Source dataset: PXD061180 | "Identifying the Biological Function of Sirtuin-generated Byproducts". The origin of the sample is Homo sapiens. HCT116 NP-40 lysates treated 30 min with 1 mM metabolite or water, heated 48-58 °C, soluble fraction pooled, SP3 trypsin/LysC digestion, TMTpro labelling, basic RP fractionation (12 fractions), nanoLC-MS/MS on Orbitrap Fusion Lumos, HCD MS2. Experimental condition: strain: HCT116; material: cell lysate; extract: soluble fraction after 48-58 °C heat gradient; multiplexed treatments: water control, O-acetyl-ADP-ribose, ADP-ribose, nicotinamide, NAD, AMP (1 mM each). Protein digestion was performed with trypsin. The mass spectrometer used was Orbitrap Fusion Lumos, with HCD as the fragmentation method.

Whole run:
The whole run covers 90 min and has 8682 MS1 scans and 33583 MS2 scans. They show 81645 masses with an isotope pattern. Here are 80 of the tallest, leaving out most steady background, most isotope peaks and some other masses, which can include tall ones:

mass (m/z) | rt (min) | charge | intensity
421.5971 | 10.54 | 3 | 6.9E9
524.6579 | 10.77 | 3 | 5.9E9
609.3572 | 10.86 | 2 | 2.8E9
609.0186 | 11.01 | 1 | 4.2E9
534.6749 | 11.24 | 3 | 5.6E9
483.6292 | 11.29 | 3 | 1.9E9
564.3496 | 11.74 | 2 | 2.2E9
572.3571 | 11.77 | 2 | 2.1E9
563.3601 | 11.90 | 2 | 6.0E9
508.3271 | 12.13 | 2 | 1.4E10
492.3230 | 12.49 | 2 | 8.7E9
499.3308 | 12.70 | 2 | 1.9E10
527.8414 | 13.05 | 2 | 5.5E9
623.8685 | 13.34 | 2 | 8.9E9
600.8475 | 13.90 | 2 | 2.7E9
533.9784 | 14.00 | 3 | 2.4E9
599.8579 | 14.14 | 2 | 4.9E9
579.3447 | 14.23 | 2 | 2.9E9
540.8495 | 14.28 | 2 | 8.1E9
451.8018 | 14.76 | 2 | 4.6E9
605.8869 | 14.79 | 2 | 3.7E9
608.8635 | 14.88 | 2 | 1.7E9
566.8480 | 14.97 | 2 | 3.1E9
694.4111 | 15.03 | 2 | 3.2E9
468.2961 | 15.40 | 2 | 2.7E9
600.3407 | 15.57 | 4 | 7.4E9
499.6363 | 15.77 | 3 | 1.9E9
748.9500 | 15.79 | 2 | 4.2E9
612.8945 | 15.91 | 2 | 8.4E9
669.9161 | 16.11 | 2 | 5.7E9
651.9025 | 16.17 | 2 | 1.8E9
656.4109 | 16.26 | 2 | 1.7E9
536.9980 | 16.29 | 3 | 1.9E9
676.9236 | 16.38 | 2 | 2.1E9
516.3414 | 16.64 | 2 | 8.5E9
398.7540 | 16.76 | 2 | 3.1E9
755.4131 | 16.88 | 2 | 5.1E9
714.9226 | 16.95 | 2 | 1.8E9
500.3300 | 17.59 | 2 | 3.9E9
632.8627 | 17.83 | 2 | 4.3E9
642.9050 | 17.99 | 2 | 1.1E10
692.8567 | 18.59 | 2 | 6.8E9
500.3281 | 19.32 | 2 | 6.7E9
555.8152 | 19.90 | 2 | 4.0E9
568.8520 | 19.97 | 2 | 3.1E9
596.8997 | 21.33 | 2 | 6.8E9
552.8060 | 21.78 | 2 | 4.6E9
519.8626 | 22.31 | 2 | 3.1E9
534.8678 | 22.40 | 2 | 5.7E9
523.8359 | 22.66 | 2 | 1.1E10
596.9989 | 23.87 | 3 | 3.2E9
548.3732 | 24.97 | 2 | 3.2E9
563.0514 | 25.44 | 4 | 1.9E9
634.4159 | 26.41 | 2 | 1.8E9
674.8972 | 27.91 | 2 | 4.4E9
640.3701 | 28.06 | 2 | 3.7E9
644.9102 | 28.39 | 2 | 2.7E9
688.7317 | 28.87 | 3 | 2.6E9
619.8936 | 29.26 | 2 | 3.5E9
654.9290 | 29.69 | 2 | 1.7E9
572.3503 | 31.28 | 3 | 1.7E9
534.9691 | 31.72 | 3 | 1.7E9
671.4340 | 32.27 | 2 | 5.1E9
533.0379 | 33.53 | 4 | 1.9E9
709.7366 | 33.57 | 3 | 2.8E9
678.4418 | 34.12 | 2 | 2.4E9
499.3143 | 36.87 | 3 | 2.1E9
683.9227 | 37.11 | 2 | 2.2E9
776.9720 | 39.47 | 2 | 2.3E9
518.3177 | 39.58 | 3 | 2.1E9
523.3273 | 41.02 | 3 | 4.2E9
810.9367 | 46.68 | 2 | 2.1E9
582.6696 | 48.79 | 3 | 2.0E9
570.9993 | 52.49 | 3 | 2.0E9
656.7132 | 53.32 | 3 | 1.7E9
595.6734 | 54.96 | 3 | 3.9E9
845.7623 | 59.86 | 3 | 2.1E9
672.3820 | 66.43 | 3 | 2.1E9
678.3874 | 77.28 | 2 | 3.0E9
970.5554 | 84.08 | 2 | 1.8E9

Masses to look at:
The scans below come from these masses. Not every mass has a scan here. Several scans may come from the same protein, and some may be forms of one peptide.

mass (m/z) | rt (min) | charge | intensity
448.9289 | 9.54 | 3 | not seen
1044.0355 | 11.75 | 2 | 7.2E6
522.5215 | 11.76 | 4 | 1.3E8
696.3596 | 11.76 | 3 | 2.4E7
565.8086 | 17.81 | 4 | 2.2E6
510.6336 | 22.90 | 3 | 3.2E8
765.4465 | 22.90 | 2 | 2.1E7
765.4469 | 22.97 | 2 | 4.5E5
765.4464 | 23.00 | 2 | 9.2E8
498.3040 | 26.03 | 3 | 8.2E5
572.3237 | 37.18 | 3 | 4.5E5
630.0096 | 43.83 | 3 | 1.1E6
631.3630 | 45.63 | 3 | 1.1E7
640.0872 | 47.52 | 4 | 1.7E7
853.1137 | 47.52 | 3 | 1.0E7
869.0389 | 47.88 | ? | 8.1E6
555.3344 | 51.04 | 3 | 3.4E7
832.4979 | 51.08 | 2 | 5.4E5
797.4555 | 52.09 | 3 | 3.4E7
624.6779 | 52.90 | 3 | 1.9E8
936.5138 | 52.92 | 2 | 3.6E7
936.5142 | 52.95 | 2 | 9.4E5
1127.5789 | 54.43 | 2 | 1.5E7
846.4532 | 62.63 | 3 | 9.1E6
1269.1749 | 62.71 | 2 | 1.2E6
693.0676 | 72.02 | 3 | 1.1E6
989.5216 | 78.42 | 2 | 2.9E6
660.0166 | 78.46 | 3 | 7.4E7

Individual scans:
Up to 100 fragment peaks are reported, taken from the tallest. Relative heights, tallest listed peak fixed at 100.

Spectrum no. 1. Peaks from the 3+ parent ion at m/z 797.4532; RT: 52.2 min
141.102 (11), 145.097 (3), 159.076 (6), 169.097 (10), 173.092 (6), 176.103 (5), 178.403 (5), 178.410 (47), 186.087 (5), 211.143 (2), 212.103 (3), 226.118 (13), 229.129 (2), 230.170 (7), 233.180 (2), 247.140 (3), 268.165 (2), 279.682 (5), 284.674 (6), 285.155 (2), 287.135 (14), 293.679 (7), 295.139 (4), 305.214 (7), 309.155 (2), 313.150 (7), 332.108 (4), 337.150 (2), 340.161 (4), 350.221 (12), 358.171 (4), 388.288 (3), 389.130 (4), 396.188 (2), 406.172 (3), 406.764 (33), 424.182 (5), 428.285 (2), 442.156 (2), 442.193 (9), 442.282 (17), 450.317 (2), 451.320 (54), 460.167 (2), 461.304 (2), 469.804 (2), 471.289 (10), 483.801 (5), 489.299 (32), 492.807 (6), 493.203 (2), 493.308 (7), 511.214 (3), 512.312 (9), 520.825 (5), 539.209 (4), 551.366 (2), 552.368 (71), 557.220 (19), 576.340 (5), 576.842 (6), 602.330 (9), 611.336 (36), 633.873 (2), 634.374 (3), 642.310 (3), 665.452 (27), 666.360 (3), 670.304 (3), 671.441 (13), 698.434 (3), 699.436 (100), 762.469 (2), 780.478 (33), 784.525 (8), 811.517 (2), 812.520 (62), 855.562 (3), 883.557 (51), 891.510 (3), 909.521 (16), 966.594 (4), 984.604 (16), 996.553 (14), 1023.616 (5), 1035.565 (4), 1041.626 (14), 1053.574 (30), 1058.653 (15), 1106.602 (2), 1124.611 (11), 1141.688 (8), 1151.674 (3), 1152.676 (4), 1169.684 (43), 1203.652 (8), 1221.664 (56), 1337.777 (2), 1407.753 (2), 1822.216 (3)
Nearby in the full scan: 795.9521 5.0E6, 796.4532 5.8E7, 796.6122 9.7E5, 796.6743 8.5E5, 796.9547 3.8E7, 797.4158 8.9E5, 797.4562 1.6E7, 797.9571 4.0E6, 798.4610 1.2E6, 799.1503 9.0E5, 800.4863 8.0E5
Peak labels: y1 (451.32); y2 (552.37); y3 (665.45); y4 (780.48); y5 (909.52); y6 (996.55); y7 (1053.57); y8 (1124.61); y9 (1221.66); y9^2 (611.34); b2 (489.30); b4 (699.44); b5 (812.52); b6 (883.56); b7 (984.60); b8 (1041.63); b9 (1169.68); b11 (1337.78); y4-18 (762.47); y5-18 (891.51); y7-18 (1035.57); y8-18 (1106.60); y9-18 (1203.65); y9-18^2 (602.33); y10-18^2 (666.36); b2-18 (471.29); b7-18 (966.59); b8-18 (1023.62); b9-18 (1151.67); a2 (461.30); a4 (671.44); a5 (784.53); a6 (855.56); a9 (1141.69); internal-PA-28 (141.10); internal-AT-28 (145.10); internal-TG (159.08); internal-PA (169.10); internal-AT (173.09); internal-GQ (186.09); internal-PL (211.14); internal-QP (226.12); internal-TGQ (287.14); internal-PAGS (313.15); internal-SED (332.11); internal-ATGQ (358.17); internal-GSED (389.13); internal-PAGSE (442.19); internal-PAGSED (557.22); cleaved tag (305.21); b9-18 13C (1152.68)
Best match: [TMTpro]-PSPLLATGQPAGSEDLTK[TMTpro] [very strong, 99%]

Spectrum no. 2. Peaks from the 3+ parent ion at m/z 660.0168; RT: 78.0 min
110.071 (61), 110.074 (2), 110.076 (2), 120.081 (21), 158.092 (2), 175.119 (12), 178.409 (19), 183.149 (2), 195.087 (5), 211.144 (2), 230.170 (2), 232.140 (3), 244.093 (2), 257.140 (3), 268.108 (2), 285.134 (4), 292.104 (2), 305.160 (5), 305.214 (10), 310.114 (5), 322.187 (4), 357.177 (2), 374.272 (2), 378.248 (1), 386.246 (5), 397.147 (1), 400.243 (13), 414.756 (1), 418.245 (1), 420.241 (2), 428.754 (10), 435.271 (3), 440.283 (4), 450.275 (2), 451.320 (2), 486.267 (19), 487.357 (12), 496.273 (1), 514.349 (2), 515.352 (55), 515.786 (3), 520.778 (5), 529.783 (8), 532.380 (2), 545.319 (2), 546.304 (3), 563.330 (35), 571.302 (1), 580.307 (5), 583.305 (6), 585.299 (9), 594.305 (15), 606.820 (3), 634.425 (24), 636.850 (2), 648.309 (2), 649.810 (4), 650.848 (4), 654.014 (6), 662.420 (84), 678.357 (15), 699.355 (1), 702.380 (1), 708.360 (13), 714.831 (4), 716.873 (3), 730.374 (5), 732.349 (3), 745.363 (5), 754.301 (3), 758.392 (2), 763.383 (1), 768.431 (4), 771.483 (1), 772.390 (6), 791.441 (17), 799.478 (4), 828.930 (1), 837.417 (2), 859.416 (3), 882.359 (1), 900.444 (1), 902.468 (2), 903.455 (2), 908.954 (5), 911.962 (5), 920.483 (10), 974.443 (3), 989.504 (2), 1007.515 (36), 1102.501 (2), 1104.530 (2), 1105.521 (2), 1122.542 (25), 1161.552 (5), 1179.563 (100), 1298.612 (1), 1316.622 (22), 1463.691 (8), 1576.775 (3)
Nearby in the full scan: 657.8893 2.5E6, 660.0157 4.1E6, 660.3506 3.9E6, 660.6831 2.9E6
Peak labels: y1 (175.12); y2 (322.19); y3 (435.27); y4 (563.33); y5 (678.36); y6 (791.44); y7 (920.48); y8 (1007.52); y9 (1122.54); y10 (1179.56); y11 (1316.62); y12 (1463.69); y12^2 (732.35); y13 (1576.78); b2 (515.35); b3 (662.42); b4 (799.48); b4^2 (400.24); b5^2 (428.75); b6^2 (486.27); b7^2 (529.78); b8^2 (594.31); b9^2 (650.85); b10^2 (708.36); b11^2 (772.39); b12^2 (828.93); b13^2 (902.47); y1-17 (158.09); y2-17 (305.16); y3-17 (418.25); y4-18 (545.32); y4-17 (546.30); y7-17 (903.46); y8-18 (989.50); y9-18 (1104.53); y9-17 (1105.52); y10-18 (1161.55); y11-18 (1298.61); y11-18^2 (649.81); b7-18^2 (520.78); b8-18^2 (585.30); b10-18^2 (699.36); b11-18^2 (763.38); a1 (374.27); a2 (487.36); a3 (634.43); a4 (771.48); precursor-18^3 (654.01); internal-HG (195.09); internal-DQ (244.09); internal-FH-28 (257.14); internal-FH (285.13); internal-HGD (310.11); internal-IDQ (357.18); internal-HGDS (397.15); imm. H (110.07); imm. F (120.08); cleaved tag (305.21)
Best match: [TMTpro]-PLFHGDSEIDQLFR [very strong, 99%]

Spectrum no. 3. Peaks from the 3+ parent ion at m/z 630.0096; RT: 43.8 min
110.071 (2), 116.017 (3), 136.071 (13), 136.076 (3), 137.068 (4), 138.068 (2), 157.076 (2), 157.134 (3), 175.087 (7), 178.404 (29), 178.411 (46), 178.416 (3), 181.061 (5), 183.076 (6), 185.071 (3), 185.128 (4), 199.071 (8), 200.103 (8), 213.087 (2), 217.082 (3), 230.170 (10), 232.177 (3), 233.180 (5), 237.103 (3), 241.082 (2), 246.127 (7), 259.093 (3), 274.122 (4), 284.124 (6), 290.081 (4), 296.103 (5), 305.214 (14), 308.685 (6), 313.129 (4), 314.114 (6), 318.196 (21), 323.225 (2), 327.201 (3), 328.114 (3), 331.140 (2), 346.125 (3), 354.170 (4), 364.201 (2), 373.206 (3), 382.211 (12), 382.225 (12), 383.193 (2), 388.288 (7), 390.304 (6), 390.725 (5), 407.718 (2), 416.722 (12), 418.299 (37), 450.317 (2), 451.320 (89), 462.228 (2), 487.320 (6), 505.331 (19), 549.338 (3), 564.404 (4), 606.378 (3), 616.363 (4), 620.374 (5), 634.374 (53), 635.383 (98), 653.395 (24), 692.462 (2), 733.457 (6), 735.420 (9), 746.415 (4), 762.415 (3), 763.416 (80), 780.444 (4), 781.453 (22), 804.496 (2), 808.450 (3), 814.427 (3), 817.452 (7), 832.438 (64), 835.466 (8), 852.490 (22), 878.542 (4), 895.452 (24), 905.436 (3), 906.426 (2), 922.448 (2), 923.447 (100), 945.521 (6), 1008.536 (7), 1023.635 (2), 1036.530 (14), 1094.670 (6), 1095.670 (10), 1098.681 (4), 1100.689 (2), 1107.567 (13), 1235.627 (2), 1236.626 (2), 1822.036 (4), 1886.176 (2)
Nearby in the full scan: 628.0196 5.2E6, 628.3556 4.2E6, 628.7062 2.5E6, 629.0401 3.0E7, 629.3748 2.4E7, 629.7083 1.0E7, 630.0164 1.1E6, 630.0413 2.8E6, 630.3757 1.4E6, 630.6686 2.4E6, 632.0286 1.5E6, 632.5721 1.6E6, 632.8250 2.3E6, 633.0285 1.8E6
Peak labels: y1 (451.32); y2 (653.40); y2^2 (327.20); y3 (781.45); y4 (852.49); b1 (418.30); b2 (505.33); b3 (634.37); b4 (763.42); b5 (923.45); b6 (1036.53); b7 (1107.57); b8 (1235.63); y2-18 (635.38); y4-17 (835.47); b2-18 (487.32); b3-18 (616.36); b5-18 (905.44); a1 (390.30); a3 (606.38); a4 (735.42); a5 (895.45); a6 (1008.54); internal-IA-28 (157.13); internal-IA (185.13); internal-SE-18 (199.07); internal-AQ (200.10); internal-SE (217.08); internal-EE-18 (241.08); internal-C[Carbamidomethyl]I-28 (246.13); internal-EE (259.09); internal-C[Carbamidomethyl]I (274.12); internal-EC[Carbamidomethyl] (290.08); internal-SEE-18 (328.11); internal-QW[Oxidation] (331.14); internal-SEE (346.13); cleaved tag (305.21); b8 13C (1236.63)
Best match: [TMTpro]-ISEEC[Carbamidomethyl]IAQW[Oxidation]K[TMTpro] [strong, 90%]

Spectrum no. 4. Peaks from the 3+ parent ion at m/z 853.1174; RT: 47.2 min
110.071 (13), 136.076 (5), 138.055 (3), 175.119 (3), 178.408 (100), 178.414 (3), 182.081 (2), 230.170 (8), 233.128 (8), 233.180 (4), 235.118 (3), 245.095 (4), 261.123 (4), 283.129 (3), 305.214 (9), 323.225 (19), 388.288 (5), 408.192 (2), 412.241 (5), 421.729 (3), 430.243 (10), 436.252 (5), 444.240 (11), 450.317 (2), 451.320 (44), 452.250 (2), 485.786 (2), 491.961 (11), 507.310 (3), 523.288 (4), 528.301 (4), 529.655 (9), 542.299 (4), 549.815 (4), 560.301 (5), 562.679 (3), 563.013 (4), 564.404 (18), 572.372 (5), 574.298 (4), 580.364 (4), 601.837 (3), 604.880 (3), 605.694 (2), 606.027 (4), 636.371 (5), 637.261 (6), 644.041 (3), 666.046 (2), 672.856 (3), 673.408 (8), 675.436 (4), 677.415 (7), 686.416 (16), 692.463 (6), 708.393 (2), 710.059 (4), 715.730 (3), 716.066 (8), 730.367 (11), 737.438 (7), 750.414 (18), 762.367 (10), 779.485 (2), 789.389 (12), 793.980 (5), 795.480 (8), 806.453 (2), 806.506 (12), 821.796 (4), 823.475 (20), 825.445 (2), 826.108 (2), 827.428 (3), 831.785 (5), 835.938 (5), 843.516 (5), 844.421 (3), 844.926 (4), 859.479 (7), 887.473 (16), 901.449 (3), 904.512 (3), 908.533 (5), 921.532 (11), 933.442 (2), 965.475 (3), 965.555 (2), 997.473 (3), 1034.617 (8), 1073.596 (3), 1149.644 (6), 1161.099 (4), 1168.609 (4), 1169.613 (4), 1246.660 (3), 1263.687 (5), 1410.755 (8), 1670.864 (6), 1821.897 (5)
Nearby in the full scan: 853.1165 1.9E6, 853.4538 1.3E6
Peak labels: y1 (451.32); y2 (564.40); y3 (692.46); y4 (806.51); y5 (921.53); y6 (1034.62); y7 (1149.64); y8 (1263.69); y9 (1410.76); y11 (1670.86); y11^2 (835.94); b1 (452.25); b2 (523.29); b3 (636.37); b4 (750.41); b5 (887.47); b5^2 (444.24); b7^2 (574.30); b10^2 (762.37); b13^2 (933.44); b14^2 (997.47); y3-17 (675.44); y5-17 (904.51); y8-17 (1246.66); y11-17^2 (827.43); b3-64 (572.37); b4-64 (686.42); b5-64 (823.48); a5 (859.48); precursor-64^3 (831.79); internal-PYF (408.19); internal-PYFND (637.26); imm. H (110.07); imm. Y (136.08); cleaved tag (305.21)
Best match: [TMTpro]-M[Oxidation]ALNHPYFNDLDNQIK[TMTpro] [very strong, 99%]

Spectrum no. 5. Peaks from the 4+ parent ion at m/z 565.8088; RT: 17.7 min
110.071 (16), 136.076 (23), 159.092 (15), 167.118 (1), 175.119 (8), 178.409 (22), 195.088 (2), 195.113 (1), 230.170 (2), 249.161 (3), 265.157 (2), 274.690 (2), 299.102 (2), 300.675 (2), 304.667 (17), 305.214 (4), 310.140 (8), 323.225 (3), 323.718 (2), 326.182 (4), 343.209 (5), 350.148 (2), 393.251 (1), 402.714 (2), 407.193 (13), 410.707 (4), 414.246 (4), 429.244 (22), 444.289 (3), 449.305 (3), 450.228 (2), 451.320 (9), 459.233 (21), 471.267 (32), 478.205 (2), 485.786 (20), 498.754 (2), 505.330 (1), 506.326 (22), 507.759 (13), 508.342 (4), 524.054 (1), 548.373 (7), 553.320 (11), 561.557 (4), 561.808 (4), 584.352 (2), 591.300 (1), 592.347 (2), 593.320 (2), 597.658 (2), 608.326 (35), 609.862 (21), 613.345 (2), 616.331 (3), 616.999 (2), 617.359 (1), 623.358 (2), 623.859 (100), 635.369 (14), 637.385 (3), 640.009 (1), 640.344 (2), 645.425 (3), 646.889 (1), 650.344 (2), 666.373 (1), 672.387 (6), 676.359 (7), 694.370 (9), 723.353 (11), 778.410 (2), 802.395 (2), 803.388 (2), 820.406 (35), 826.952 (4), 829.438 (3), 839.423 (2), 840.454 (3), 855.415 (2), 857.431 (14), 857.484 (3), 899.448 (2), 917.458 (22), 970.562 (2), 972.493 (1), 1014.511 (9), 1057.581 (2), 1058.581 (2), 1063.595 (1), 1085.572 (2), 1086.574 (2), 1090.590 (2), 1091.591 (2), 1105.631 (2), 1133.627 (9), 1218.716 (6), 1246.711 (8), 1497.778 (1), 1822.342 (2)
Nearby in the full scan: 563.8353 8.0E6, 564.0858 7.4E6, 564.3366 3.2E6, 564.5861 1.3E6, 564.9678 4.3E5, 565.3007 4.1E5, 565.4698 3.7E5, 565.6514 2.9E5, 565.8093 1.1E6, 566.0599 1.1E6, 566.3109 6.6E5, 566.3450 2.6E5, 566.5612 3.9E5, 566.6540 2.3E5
Peak labels: y1 (175.12); y3 (343.21); y4 (414.25); y5 (471.27); y6 (608.33); y6^2 (304.67); y7 (723.35); y8 (820.41); y8^2 (410.71); y9 (917.46); y9^2 (459.23); y10 (1014.51); y10^2 (507.76); b5 (857.48); b5^2 (429.24); b6 (970.56); b6^2 (485.79); b7 (1133.63); b8 (1246.71); b8^2 (623.86); b9^2 (672.39); b12^2 (826.95); b14^3 (616.33); b15^3 (640.01); y3-17 (326.18); y6-17 (591.30); y8-18 (802.40); y9-18 (899.45); y9-18^2 (450.23); y10-18^2 (498.75); b5-17 (840.45); a7 (1105.63); a8 (1218.72); precursor-17^4 (561.56); internal-PP-28 (167.12); internal-HG (195.09); internal-PP (195.11); internal-PPD (310.14); internal-PDH (350.15); internal-PPPD (407.19); internal-PDHGA (478.21); imm. H (110.07); imm. Y (136.08); cleaved tag (305.21); precursor-17^4 13C (561.81); b15^3 13C (640.34)
Best match: [TMTpro]-RPPSDLYLPPPDHGAPAR [very strong, 99%]

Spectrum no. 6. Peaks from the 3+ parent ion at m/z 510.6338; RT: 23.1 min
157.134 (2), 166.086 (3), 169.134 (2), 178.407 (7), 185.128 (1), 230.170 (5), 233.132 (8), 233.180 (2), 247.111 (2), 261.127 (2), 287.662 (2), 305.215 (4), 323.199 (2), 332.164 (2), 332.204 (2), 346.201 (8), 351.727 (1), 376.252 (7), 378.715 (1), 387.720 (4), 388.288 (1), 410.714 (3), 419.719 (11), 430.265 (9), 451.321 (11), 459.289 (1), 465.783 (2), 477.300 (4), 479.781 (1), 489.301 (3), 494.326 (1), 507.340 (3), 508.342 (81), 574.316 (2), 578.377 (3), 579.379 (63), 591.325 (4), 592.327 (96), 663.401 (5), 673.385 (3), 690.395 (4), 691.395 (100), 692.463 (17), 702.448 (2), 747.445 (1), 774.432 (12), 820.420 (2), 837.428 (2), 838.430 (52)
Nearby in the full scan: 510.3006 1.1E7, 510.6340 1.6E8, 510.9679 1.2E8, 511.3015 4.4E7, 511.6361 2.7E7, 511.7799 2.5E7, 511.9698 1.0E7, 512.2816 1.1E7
Peak labels: y1 (451.32); y2 (508.34); y3 (579.38); y4 (692.46); b1 (376.25); b2 (477.30); b3 (592.33); b4 (691.40); b5 (838.43); b2-18 (459.29); b3-18 (574.32); b4-18 (673.39); b5-64 (774.43); b5-18 (820.42); a4 (663.40); precursor-64^3 (489.30); internal-IA-28 (157.13); internal-IA (185.13); internal-M[Oxidation]I-28 (233.13); internal-VM[Oxidation] (247.11); internal-M[Oxidation]I (261.13); internal-M[Oxidation]IA (332.16); cleaved tag (305.22)
Best match: [TMTpro]-ATDVM[Oxidation]IAGK[TMTpro] [very strong, 99%]

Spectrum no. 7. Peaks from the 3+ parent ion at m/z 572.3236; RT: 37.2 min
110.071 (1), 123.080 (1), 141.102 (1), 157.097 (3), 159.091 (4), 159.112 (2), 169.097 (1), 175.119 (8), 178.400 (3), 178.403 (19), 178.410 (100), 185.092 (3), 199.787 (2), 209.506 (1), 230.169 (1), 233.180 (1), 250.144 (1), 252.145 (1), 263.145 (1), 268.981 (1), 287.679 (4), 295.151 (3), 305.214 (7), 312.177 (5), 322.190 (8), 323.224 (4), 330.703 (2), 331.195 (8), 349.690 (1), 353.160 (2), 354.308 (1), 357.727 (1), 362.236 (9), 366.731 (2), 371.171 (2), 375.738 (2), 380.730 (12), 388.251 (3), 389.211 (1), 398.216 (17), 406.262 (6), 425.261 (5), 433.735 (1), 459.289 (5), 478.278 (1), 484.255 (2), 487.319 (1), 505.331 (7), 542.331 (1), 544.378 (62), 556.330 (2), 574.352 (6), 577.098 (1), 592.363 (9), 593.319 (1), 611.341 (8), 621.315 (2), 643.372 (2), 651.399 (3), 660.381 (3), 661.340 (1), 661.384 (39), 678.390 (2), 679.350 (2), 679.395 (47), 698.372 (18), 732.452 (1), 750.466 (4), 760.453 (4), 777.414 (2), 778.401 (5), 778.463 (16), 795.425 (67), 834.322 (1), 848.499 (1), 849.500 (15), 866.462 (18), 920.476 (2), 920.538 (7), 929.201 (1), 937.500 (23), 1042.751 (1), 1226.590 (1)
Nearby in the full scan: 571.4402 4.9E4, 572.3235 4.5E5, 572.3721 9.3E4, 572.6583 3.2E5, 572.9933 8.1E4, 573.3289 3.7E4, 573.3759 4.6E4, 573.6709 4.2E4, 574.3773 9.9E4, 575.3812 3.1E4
Peak labels: no ion series assigned
Best match: unknown

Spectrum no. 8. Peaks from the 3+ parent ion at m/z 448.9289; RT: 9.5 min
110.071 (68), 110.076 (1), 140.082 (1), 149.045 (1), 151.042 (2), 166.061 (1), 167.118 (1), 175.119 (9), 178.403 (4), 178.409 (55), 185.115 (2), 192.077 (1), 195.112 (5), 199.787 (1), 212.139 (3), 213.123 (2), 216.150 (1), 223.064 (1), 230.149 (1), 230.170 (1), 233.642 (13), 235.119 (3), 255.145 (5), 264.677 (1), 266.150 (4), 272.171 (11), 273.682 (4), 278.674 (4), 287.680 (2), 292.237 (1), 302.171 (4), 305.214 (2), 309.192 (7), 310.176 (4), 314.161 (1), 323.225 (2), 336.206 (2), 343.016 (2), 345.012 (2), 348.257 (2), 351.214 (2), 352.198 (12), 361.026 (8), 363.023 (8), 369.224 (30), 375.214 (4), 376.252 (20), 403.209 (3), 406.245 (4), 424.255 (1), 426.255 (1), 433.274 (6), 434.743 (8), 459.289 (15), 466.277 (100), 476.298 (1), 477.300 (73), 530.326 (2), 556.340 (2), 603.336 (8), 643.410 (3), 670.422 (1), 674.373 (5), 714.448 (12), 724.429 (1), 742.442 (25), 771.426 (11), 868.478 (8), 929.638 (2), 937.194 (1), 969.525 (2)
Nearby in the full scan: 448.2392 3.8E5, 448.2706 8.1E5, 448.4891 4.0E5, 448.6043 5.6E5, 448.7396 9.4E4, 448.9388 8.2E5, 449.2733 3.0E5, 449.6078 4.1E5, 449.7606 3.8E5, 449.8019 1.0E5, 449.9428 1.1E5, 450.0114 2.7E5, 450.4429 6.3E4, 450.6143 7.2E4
Peak labels: y1 (175.12); y2 (272.17); y3 (369.22); y3^2 (185.12); y4 (466.28); y4^2 (233.64); y5 (603.34); y5^2 (302.17); y6 (674.37); y7 (771.43); y8 (868.48); y8^2 (434.74); y9 (969.53); b1 (376.25); b2 (477.30); b5 (742.44); y2-17 (255.15); y3-18 (351.21); y3-17 (352.20); b2-18 (459.29); b3-18 (556.34); b5-18 (724.43); a1 (348.26); a5 (714.45); internal-PP-28 (167.12); internal-PP (195.11); internal-HP (235.12); internal-PPA (266.15); internal-PPAH (403.21); imm. H (110.07); cleaved tag (305.21)
Best match: [TMTpro]-ATPPAHPPPR [very strong, 99%]

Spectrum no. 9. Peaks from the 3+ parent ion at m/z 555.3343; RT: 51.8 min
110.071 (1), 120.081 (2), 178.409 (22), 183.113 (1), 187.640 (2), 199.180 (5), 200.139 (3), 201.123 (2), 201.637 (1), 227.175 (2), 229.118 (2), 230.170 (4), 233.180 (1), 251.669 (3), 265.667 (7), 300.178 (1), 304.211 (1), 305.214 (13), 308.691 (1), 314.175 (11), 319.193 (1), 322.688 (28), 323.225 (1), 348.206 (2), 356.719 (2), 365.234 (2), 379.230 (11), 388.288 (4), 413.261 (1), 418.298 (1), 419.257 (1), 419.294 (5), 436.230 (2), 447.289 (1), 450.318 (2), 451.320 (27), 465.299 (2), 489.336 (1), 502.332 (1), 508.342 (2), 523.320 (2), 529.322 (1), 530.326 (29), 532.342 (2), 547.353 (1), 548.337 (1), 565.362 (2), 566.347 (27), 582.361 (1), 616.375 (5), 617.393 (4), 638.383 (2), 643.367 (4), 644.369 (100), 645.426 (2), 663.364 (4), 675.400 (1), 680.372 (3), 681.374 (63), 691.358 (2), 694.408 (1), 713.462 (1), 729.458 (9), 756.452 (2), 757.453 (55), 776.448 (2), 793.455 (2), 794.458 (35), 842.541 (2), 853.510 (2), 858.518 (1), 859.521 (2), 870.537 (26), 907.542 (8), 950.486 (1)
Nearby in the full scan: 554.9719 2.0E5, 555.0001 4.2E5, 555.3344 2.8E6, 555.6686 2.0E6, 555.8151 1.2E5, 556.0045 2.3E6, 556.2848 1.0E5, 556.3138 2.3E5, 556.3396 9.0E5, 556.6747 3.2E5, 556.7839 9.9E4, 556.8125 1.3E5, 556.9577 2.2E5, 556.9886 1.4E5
Peak labels: y1 (451.32); y2 (566.35); y3 (681.37); y4 (794.46); y5 (907.54); b2 (530.33); b3 (644.37); b4 (757.45); b5 (870.54); y2-18 (548.34); y3-18 (663.36); y4-18 (776.45); b5-17 (853.51); a2 (502.33); a3 (616.38); a4 (729.46); a5 (842.54); internal-LL-28 (199.18); internal-ID-28 (201.12); internal-LL (227.18); internal-ID (229.12); cleaved tag (305.21)
Best match: [TMTpro]-PQNLLIDDK[TMTpro] [very strong, 99%]

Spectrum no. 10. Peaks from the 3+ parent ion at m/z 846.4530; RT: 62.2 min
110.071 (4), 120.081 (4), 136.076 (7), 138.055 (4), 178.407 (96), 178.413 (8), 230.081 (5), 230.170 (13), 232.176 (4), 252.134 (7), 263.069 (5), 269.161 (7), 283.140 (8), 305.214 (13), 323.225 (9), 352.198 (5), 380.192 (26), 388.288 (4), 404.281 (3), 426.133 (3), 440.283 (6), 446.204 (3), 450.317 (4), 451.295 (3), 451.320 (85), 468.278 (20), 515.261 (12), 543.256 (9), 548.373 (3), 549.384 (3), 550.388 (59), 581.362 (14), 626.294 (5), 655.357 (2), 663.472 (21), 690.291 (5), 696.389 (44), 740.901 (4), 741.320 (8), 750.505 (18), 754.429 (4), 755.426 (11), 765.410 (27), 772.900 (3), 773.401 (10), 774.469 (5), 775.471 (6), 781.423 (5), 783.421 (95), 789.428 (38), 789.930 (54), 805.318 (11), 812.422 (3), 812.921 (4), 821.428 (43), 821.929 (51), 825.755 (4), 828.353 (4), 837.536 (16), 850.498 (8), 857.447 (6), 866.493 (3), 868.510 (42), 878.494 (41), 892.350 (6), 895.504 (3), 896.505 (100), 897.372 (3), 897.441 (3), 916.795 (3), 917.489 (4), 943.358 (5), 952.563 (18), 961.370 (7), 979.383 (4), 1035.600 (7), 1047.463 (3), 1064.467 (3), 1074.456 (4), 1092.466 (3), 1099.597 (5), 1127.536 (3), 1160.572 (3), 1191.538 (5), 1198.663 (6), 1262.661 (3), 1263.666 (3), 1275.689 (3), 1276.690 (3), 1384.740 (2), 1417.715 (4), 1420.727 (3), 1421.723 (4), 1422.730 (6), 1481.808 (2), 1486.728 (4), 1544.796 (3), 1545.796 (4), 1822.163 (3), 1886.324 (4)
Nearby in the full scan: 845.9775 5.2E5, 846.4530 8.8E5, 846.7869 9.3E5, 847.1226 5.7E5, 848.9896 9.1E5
Peak labels: y1 (451.32); y2 (550.39); y3 (663.47); y4 (750.51); y5 (837.54); y6 (952.56); y7 (1099.60); y8 (1262.66); y11 (1544.80); y11^2 (772.90); y12^2 (821.43); b1 (468.28); b2 (581.36); b3 (696.39); b4 (783.42); b5 (896.51); b9 (1275.69); y7-64 (1035.60); y8-64 (1198.66); y11-64^2 (740.90); y12-64^2 (789.43); y12-18^2 (812.42); y12-17^2 (812.92); b4-18 (765.41); b5-18 (878.49); b10-17 (1421.72); a1 (440.28); a4 (755.43); a5 (868.51); internal-PPG (252.13); internal-M[Oxidation]D (263.07); internal-PGQ (283.14); internal-PPGQ (380.19); internal-YM[Oxidation]D (426.13); internal-PGQY (446.20); internal-PPGQY (543.26); internal-PPGQYM[Oxidation] (690.29); imm. Y (136.08); cleaved tag (305.21); y12-64^2 13C (789.93); y12^2 13C (821.93); y8 13C (1263.67); b9 13C (1276.69); b10-17 13C (1422.73); y11 13C (1545.80)
Best match: [TMTpro]-YLDSIPPGQYM[Oxidation]DSSLVK[TMTpro] [very strong, 99%]

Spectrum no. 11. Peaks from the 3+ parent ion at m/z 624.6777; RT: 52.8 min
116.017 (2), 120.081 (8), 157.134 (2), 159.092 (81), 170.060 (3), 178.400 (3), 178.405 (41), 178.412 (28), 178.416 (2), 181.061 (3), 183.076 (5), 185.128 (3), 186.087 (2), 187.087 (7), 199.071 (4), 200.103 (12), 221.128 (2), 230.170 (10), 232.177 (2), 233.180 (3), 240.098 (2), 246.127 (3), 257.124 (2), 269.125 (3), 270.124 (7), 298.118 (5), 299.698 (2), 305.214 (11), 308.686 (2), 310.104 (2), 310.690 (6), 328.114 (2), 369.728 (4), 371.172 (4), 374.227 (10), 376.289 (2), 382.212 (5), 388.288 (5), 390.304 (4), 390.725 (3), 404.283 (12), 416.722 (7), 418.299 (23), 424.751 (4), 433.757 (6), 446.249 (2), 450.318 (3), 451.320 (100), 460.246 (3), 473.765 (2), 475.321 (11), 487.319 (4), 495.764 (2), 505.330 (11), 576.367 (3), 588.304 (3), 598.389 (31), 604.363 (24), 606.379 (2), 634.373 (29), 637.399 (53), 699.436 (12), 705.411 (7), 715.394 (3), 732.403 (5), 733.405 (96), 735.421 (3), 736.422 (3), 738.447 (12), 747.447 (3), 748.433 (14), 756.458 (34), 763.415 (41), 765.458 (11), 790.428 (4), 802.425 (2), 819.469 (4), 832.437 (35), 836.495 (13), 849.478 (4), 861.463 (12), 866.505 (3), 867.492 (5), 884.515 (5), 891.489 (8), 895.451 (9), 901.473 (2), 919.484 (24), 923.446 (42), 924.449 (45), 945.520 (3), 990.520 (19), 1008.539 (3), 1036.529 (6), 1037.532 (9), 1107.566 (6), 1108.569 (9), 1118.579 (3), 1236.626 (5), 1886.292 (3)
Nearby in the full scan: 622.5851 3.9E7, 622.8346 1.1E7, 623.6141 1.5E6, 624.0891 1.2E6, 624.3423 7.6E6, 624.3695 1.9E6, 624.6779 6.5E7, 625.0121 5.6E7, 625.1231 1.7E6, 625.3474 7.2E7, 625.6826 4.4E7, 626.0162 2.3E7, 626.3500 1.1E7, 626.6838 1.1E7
Relative to scan 3, the neutral mass is about 16.00 Da lighter. The peaks in common include that scan's b1, b2, b3, b4, b5, b6, b7 and y1. Shifted by that mass: that scan's y2 to 637.40, y3 to 765.46, y4 to 836.50.
Peak labels: y1 (451.32); y2 (637.40); y3 (765.46); y4 (836.50); b1 (418.30); b2 (505.33); b3 (634.37); b4 (763.42); b5 (923.45); b6 (1036.53); b7 (1107.57); y2-17^2 (310.69); y3-18 (747.45); y3-17 (748.43); y4-17 (819.47); b2-18 (487.32); a1 (390.30); a3 (606.38); a4 (735.42); a5 (895.45); a6 (1008.54); imm. W (159.09); cleaved tag (305.21); b5 13C (924.45)
Best match: [TMTpro]-ISEEC[Carbamidomethyl]IAQWK[TMTpro] [very strong, 99%]

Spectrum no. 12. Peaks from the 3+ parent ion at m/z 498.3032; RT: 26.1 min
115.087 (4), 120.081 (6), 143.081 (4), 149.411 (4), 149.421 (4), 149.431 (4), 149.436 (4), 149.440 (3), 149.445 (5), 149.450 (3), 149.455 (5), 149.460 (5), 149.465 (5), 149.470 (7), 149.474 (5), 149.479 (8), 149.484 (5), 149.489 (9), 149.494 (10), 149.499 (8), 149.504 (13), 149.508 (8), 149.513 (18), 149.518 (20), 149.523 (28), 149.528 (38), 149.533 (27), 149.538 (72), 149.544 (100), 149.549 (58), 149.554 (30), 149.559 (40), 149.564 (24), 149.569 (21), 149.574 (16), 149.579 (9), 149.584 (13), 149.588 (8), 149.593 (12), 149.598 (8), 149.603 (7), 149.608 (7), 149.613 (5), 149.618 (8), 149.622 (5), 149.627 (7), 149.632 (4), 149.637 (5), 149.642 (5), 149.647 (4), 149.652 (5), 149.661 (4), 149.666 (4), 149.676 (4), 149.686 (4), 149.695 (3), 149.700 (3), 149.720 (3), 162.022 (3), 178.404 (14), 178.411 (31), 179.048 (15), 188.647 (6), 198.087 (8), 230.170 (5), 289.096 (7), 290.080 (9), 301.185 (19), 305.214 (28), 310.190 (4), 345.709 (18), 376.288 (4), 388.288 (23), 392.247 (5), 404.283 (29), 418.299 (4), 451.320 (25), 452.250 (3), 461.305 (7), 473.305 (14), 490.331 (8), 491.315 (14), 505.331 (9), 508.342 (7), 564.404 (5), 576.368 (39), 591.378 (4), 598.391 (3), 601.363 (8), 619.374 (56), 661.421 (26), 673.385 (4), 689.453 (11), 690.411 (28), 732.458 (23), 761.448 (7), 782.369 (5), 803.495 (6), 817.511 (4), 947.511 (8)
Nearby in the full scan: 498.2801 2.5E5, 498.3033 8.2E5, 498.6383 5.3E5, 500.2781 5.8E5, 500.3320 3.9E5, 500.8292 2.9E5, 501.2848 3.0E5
Peak labels: y1 (451.32); y2 (564.40); y3 (661.42); y4 (732.46); y5 (803.50); b1 (404.28); b2 (491.32); b3 (619.37); b4 (690.41); b5 (761.45); b2-18 (473.31); b3-18 (601.36); b4-17 (673.39); a1 (376.29); a3 (591.38); cleaved tag (305.21)
Best match: [TMTpro]-VSQAAAD[Dehydrated]LK[TMTpro] [strong, 90%]

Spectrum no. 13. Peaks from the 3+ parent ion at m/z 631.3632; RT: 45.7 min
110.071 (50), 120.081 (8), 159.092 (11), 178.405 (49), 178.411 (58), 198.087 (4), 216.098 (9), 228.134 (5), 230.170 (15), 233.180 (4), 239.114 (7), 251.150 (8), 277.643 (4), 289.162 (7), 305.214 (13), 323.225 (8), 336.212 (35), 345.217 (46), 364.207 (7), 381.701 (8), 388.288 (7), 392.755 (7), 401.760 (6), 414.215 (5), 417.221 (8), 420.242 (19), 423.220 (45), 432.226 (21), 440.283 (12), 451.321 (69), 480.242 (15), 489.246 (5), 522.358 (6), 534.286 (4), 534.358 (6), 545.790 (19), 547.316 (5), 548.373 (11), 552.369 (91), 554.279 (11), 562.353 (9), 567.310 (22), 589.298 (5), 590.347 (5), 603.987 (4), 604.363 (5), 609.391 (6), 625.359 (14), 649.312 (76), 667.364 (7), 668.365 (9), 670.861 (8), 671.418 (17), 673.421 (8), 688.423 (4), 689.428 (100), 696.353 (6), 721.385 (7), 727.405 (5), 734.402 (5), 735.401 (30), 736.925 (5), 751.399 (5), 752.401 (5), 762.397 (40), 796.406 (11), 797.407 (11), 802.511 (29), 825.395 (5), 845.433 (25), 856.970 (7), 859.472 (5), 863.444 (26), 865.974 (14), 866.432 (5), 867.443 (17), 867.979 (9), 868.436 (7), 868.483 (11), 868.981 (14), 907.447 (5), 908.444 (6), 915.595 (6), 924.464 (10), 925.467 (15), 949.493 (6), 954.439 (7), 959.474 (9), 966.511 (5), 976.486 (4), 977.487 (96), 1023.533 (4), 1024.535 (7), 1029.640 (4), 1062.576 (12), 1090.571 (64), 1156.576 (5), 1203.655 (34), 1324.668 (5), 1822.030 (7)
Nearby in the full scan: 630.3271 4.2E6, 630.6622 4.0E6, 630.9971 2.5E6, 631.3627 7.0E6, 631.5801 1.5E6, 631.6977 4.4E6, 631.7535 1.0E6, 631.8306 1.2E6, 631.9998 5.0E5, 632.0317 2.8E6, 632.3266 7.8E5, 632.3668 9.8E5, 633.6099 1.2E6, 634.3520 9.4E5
Peak labels: y1 (451.32); y2 (552.37); y3 (689.43); y3^2 (345.22); y4 (802.51); y4^2 (401.76); y5 (915.60); y6 (1029.64); y11^2 (736.93); b1 (420.24); b3 (534.29); b4 (649.31); b5 (762.40); b6 (863.44); b7 (977.49); b8 (1090.57); b9 (1203.66); b10^2 (670.86); b11^2 (721.39); y2-18 (534.36); y3-18 (671.42); y3-18^2 (336.21); y4-18^2 (392.76); b6-18 (845.43); b7-18 (959.47); a5 (734.40); a7 (949.49); a8 (1062.58); precursor-18^3 (625.36); internal-TN-18 (198.09); internal-TN (216.10); internal-NL (228.13); internal-HT (239.11); internal-IH (251.15); imm. H (110.07); cleaved tag (305.21)
Best match: [TMTpro]-DGGDLTNLIHTK[TMTpro] [very strong, 99%]

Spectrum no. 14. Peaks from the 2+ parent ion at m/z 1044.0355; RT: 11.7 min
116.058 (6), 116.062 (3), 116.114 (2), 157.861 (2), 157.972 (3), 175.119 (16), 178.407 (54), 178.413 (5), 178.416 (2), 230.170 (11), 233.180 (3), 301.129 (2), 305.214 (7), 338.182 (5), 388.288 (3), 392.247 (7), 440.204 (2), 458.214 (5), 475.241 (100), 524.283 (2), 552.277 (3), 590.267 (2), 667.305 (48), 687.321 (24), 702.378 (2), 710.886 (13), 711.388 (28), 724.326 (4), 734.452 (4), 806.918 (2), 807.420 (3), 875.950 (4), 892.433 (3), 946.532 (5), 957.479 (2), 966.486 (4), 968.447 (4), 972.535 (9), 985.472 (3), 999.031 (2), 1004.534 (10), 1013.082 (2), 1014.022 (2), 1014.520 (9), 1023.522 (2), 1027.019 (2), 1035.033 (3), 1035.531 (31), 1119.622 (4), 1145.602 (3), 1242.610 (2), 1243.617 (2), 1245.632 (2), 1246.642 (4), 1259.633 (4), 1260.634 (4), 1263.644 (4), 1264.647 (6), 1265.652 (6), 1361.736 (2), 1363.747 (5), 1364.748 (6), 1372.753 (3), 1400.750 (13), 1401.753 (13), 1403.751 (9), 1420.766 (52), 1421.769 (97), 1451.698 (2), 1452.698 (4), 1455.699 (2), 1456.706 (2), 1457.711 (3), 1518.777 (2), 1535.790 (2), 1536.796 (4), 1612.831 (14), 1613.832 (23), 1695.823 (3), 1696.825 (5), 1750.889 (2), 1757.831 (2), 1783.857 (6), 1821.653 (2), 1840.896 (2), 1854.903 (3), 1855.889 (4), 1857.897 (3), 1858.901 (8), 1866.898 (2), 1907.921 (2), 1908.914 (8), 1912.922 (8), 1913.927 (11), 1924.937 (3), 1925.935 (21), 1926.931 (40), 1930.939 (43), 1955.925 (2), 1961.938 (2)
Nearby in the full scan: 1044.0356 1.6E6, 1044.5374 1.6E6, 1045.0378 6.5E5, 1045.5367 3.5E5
Peak labels: y1 (175.12); y2 (338.18); y3 (475.24); y4 (590.27); y5 (687.32); y6 (1119.62); y8 (1363.75); y9 (1420.77); y9^2 (710.89); y10 (1535.79); y11 (1695.82); b1 (392.25); b2 (552.28); b3 (667.31); b4 (724.33); b6 (968.45); b7 (1400.75); b9 (1612.83); b9^2 (806.92); y3-17 (458.21); y9-17 (1403.75); y9-17^2 (702.38); y10-17 (1518.78); a2 (524.28); a7 (1372.75); precursor-18^2 (1035.03); precursor-17^2 (1035.53); internal-HY (301.13); internal-GPFK[TMTpro] (734.45); cleaved tag (305.21); b9^2 13C (807.42); y8 13C (1364.75); b7 13C (1401.75); b9 13C (1613.83)
Best match: [TMTpro]-SC[Carbamidomethyl]DGPFK[TMTpro]PDHYR [very strong, 99%]

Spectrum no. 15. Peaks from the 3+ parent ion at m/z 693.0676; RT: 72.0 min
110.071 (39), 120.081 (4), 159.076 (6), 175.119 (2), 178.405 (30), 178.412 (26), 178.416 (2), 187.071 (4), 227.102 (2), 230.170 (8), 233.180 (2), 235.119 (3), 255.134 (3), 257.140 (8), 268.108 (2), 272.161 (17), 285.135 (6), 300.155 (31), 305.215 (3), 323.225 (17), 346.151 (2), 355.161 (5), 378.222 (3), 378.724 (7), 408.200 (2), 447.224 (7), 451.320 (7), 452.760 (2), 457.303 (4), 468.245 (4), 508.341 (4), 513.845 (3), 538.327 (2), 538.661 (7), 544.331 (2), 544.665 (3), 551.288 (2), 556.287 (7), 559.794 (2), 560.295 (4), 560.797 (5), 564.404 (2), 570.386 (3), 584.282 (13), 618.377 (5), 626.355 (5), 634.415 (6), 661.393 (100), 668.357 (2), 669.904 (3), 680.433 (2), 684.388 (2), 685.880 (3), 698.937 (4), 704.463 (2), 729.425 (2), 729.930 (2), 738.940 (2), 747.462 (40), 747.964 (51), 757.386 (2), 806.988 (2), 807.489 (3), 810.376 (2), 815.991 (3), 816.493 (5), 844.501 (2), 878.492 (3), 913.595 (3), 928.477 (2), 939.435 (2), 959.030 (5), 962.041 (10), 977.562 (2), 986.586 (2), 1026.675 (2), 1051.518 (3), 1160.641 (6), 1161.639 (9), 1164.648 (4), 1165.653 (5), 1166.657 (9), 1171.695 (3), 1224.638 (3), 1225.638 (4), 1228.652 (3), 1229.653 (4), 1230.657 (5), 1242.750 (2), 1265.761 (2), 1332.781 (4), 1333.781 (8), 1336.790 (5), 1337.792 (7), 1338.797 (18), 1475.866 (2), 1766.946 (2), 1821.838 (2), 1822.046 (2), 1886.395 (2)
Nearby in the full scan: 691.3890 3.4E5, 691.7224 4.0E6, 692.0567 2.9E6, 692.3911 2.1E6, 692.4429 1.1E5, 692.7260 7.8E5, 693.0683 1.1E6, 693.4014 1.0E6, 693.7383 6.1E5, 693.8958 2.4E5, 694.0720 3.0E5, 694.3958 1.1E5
Peak labels: no ion series assigned
Best match: unassigned

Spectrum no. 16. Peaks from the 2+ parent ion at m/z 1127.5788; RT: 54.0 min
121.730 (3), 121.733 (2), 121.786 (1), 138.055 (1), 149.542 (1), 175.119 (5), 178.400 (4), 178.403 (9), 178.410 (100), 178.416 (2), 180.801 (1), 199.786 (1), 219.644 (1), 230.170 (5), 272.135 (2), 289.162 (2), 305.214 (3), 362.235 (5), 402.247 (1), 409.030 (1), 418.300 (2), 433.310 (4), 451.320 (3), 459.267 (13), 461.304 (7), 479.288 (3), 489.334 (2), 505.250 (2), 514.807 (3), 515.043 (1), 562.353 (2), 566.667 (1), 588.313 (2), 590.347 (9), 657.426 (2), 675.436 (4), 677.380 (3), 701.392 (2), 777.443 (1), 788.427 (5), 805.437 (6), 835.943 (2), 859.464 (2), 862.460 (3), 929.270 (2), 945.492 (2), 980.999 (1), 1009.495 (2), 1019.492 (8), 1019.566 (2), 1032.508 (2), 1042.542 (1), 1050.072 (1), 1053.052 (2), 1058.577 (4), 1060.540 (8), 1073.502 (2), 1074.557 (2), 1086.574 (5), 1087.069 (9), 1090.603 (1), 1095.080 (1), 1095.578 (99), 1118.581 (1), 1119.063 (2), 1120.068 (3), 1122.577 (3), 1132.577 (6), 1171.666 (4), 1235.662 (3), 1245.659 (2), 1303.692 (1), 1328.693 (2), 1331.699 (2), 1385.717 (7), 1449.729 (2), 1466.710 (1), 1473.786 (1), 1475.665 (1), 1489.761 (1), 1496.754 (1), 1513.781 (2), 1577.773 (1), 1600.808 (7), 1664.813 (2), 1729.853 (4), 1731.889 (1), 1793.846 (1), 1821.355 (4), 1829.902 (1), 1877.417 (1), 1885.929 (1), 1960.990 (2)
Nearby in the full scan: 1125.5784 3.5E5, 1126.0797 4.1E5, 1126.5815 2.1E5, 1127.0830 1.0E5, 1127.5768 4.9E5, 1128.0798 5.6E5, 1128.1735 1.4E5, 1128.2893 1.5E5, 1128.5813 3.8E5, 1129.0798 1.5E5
Peak labels: y1 (175.12); y2 (289.16); y3 (402.25); y4 (459.27); y5 (588.31); y6 (701.39); y7 (788.43); y8 (859.46); y9 (1019.49); y10 (1132.58); y11 (1245.66); y13 (1449.73); y14 (1577.77); y15 (1664.81); y16 (1793.85); b1 (362.24); b2 (461.30); b3 (590.35); b4 (677.38); b5 (805.44); b6 (862.46); b7 (1009.50); b8 (1122.58); b9 (1235.66); y2-17 (272.14); y12-64 (1328.69); y13-64 (1385.72); y14-64 (1513.78); y15-64 (1600.81); y16-64 (1729.85); b7-64 (945.49); b8-64 (1058.58); b9-64 (1171.67); b10-64 (1331.70); b12-64 (1489.76); b14-64 (1731.89); a2 (433.31); a3 (562.35); a5 (777.44); precursor-64^2 (1095.58); precursor-18^2 (1118.58); precursor-17^2 (1119.06); cleaved tag (305.21)
Best match: [TMTpro]-GVESQGM[Oxidation]LLC[Carbamidomethyl]ASIEGINR [very strong, 99%]
Further peaks fit a co-eluting peptide: [TMTpro]-LASVPAGGAVAVSAAPGSAAPAAGSAPAAAEEK[TMTpro] (3+), giving y1 (451.32); b2 (489.33); b4 (675.44); y7 (1019.57); y8 (1090.60); y13 (1473.79)

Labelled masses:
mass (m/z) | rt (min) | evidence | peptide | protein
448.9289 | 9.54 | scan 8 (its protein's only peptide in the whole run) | [TMTpro]-ATPPAHPPPR | ATAT1 (rests on one peptide)
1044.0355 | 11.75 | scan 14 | [TMTpro]-SC[Carbamidomethyl]DGPFK[TMTpro]PDHYR | AHCY
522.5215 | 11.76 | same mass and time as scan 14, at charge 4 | [TMTpro]-SC[Carbamidomethyl]DGPFK[TMTpro]PDHYR | AHCY
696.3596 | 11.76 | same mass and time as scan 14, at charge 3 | [TMTpro]-SC[Carbamidomethyl]DGPFK[TMTpro]PDHYR | AHCY
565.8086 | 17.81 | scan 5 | [TMTpro]-RPPSDLYLPPPDHGAPAR | NCOR2
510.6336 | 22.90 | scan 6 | [TMTpro]-ATDVM[Oxidation]IAGK[TMTpro] | AHCY
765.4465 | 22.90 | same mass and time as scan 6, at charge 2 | [TMTpro]-ATDVM[Oxidation]IAGK[TMTpro] | AHCY
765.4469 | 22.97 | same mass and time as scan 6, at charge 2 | [TMTpro]-ATDVM[Oxidation]IAGK[TMTpro] | AHCY
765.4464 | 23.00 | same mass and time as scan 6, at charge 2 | [TMTpro]-ATDVM[Oxidation]IAGK[TMTpro] | AHCY
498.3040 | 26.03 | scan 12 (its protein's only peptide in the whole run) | [TMTpro]-VSQAAAD[Dehydrated]LK[TMTpro] | GNG5B (or a close relative) (rests on one peptide)
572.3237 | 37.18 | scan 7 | unlabelled | -
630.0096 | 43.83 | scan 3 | [TMTpro]-ISEEC[Carbamidomethyl]IAQW[Oxidation]K[TMTpro] | YARS1
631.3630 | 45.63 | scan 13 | [TMTpro]-DGGDLTNLIHTK[TMTpro] | AHCY
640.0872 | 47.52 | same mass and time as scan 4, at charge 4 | [TMTpro]-M[Oxidation]ALNHPYFNDLDNQIK[TMTpro] | CDK1
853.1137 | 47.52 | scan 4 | [TMTpro]-M[Oxidation]ALNHPYFNDLDNQIK[TMTpro] | CDK1
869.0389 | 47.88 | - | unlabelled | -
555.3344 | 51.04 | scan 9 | [TMTpro]-PQNLLIDDK[TMTpro] | CDK1
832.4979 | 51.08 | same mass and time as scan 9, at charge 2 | [TMTpro]-PQNLLIDDK[TMTpro] | CDK1
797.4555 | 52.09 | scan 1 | [TMTpro]-PSPLLATGQPAGSEDLTK[TMTpro] | NCOR2
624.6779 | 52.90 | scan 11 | [TMTpro]-ISEEC[Carbamidomethyl]IAQWK[TMTpro] | YARS1
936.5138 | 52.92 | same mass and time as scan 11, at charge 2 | [TMTpro]-ISEEC[Carbamidomethyl]IAQWK[TMTpro] | YARS1
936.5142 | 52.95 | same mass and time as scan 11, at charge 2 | [TMTpro]-ISEEC[Carbamidomethyl]IAQWK[TMTpro] | YARS1
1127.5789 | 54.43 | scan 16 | [TMTpro]-GVESQGM[Oxidation]LLC[Carbamidomethyl]ASIEGINR | YARS1
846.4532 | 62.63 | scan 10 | [TMTpro]-YLDSIPPGQYM[Oxidation]DSSLVK[TMTpro] | CDK1
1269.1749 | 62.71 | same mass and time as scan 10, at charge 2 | [TMTpro]-YLDSIPPGQYM[Oxidation]DSSLVK[TMTpro] | CDK1
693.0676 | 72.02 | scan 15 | unlabelled | -
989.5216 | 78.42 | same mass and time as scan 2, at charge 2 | [TMTpro]-PLFHGDSEIDQLFR | CDK1
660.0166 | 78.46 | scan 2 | [TMTpro]-PLFHGDSEIDQLFR | CDK1

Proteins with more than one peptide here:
- Scans 1 and 5: 2 peptides of Nuclear receptor corepressor 2 (NCOR2, Q9Y618). These scans cover residues 120-137 and 2175-2192 of its 2514 residues.
- Scans 2, 4, 9 and 10: 4 peptides of Cyclin-dependent kinase 1 (CDK1, P06493). These scans cover residues 90-106, 131-139, 202-215 and 280-295 of its 297 residues.
- Scans 3, 11 and 16: 2 peptides of Tyrosine--tRNA ligase, cytoplasmic (YARS1, P54577). These scans cover residues 433-450 and 497-506 of its 528 residues.
- Scans 6, 13 and 14: 3 peptides of Adenosylhomocysteinase (AHCY, P23526). These scans cover residues 131-142, 206-214 and 420-431 of its 432 residues.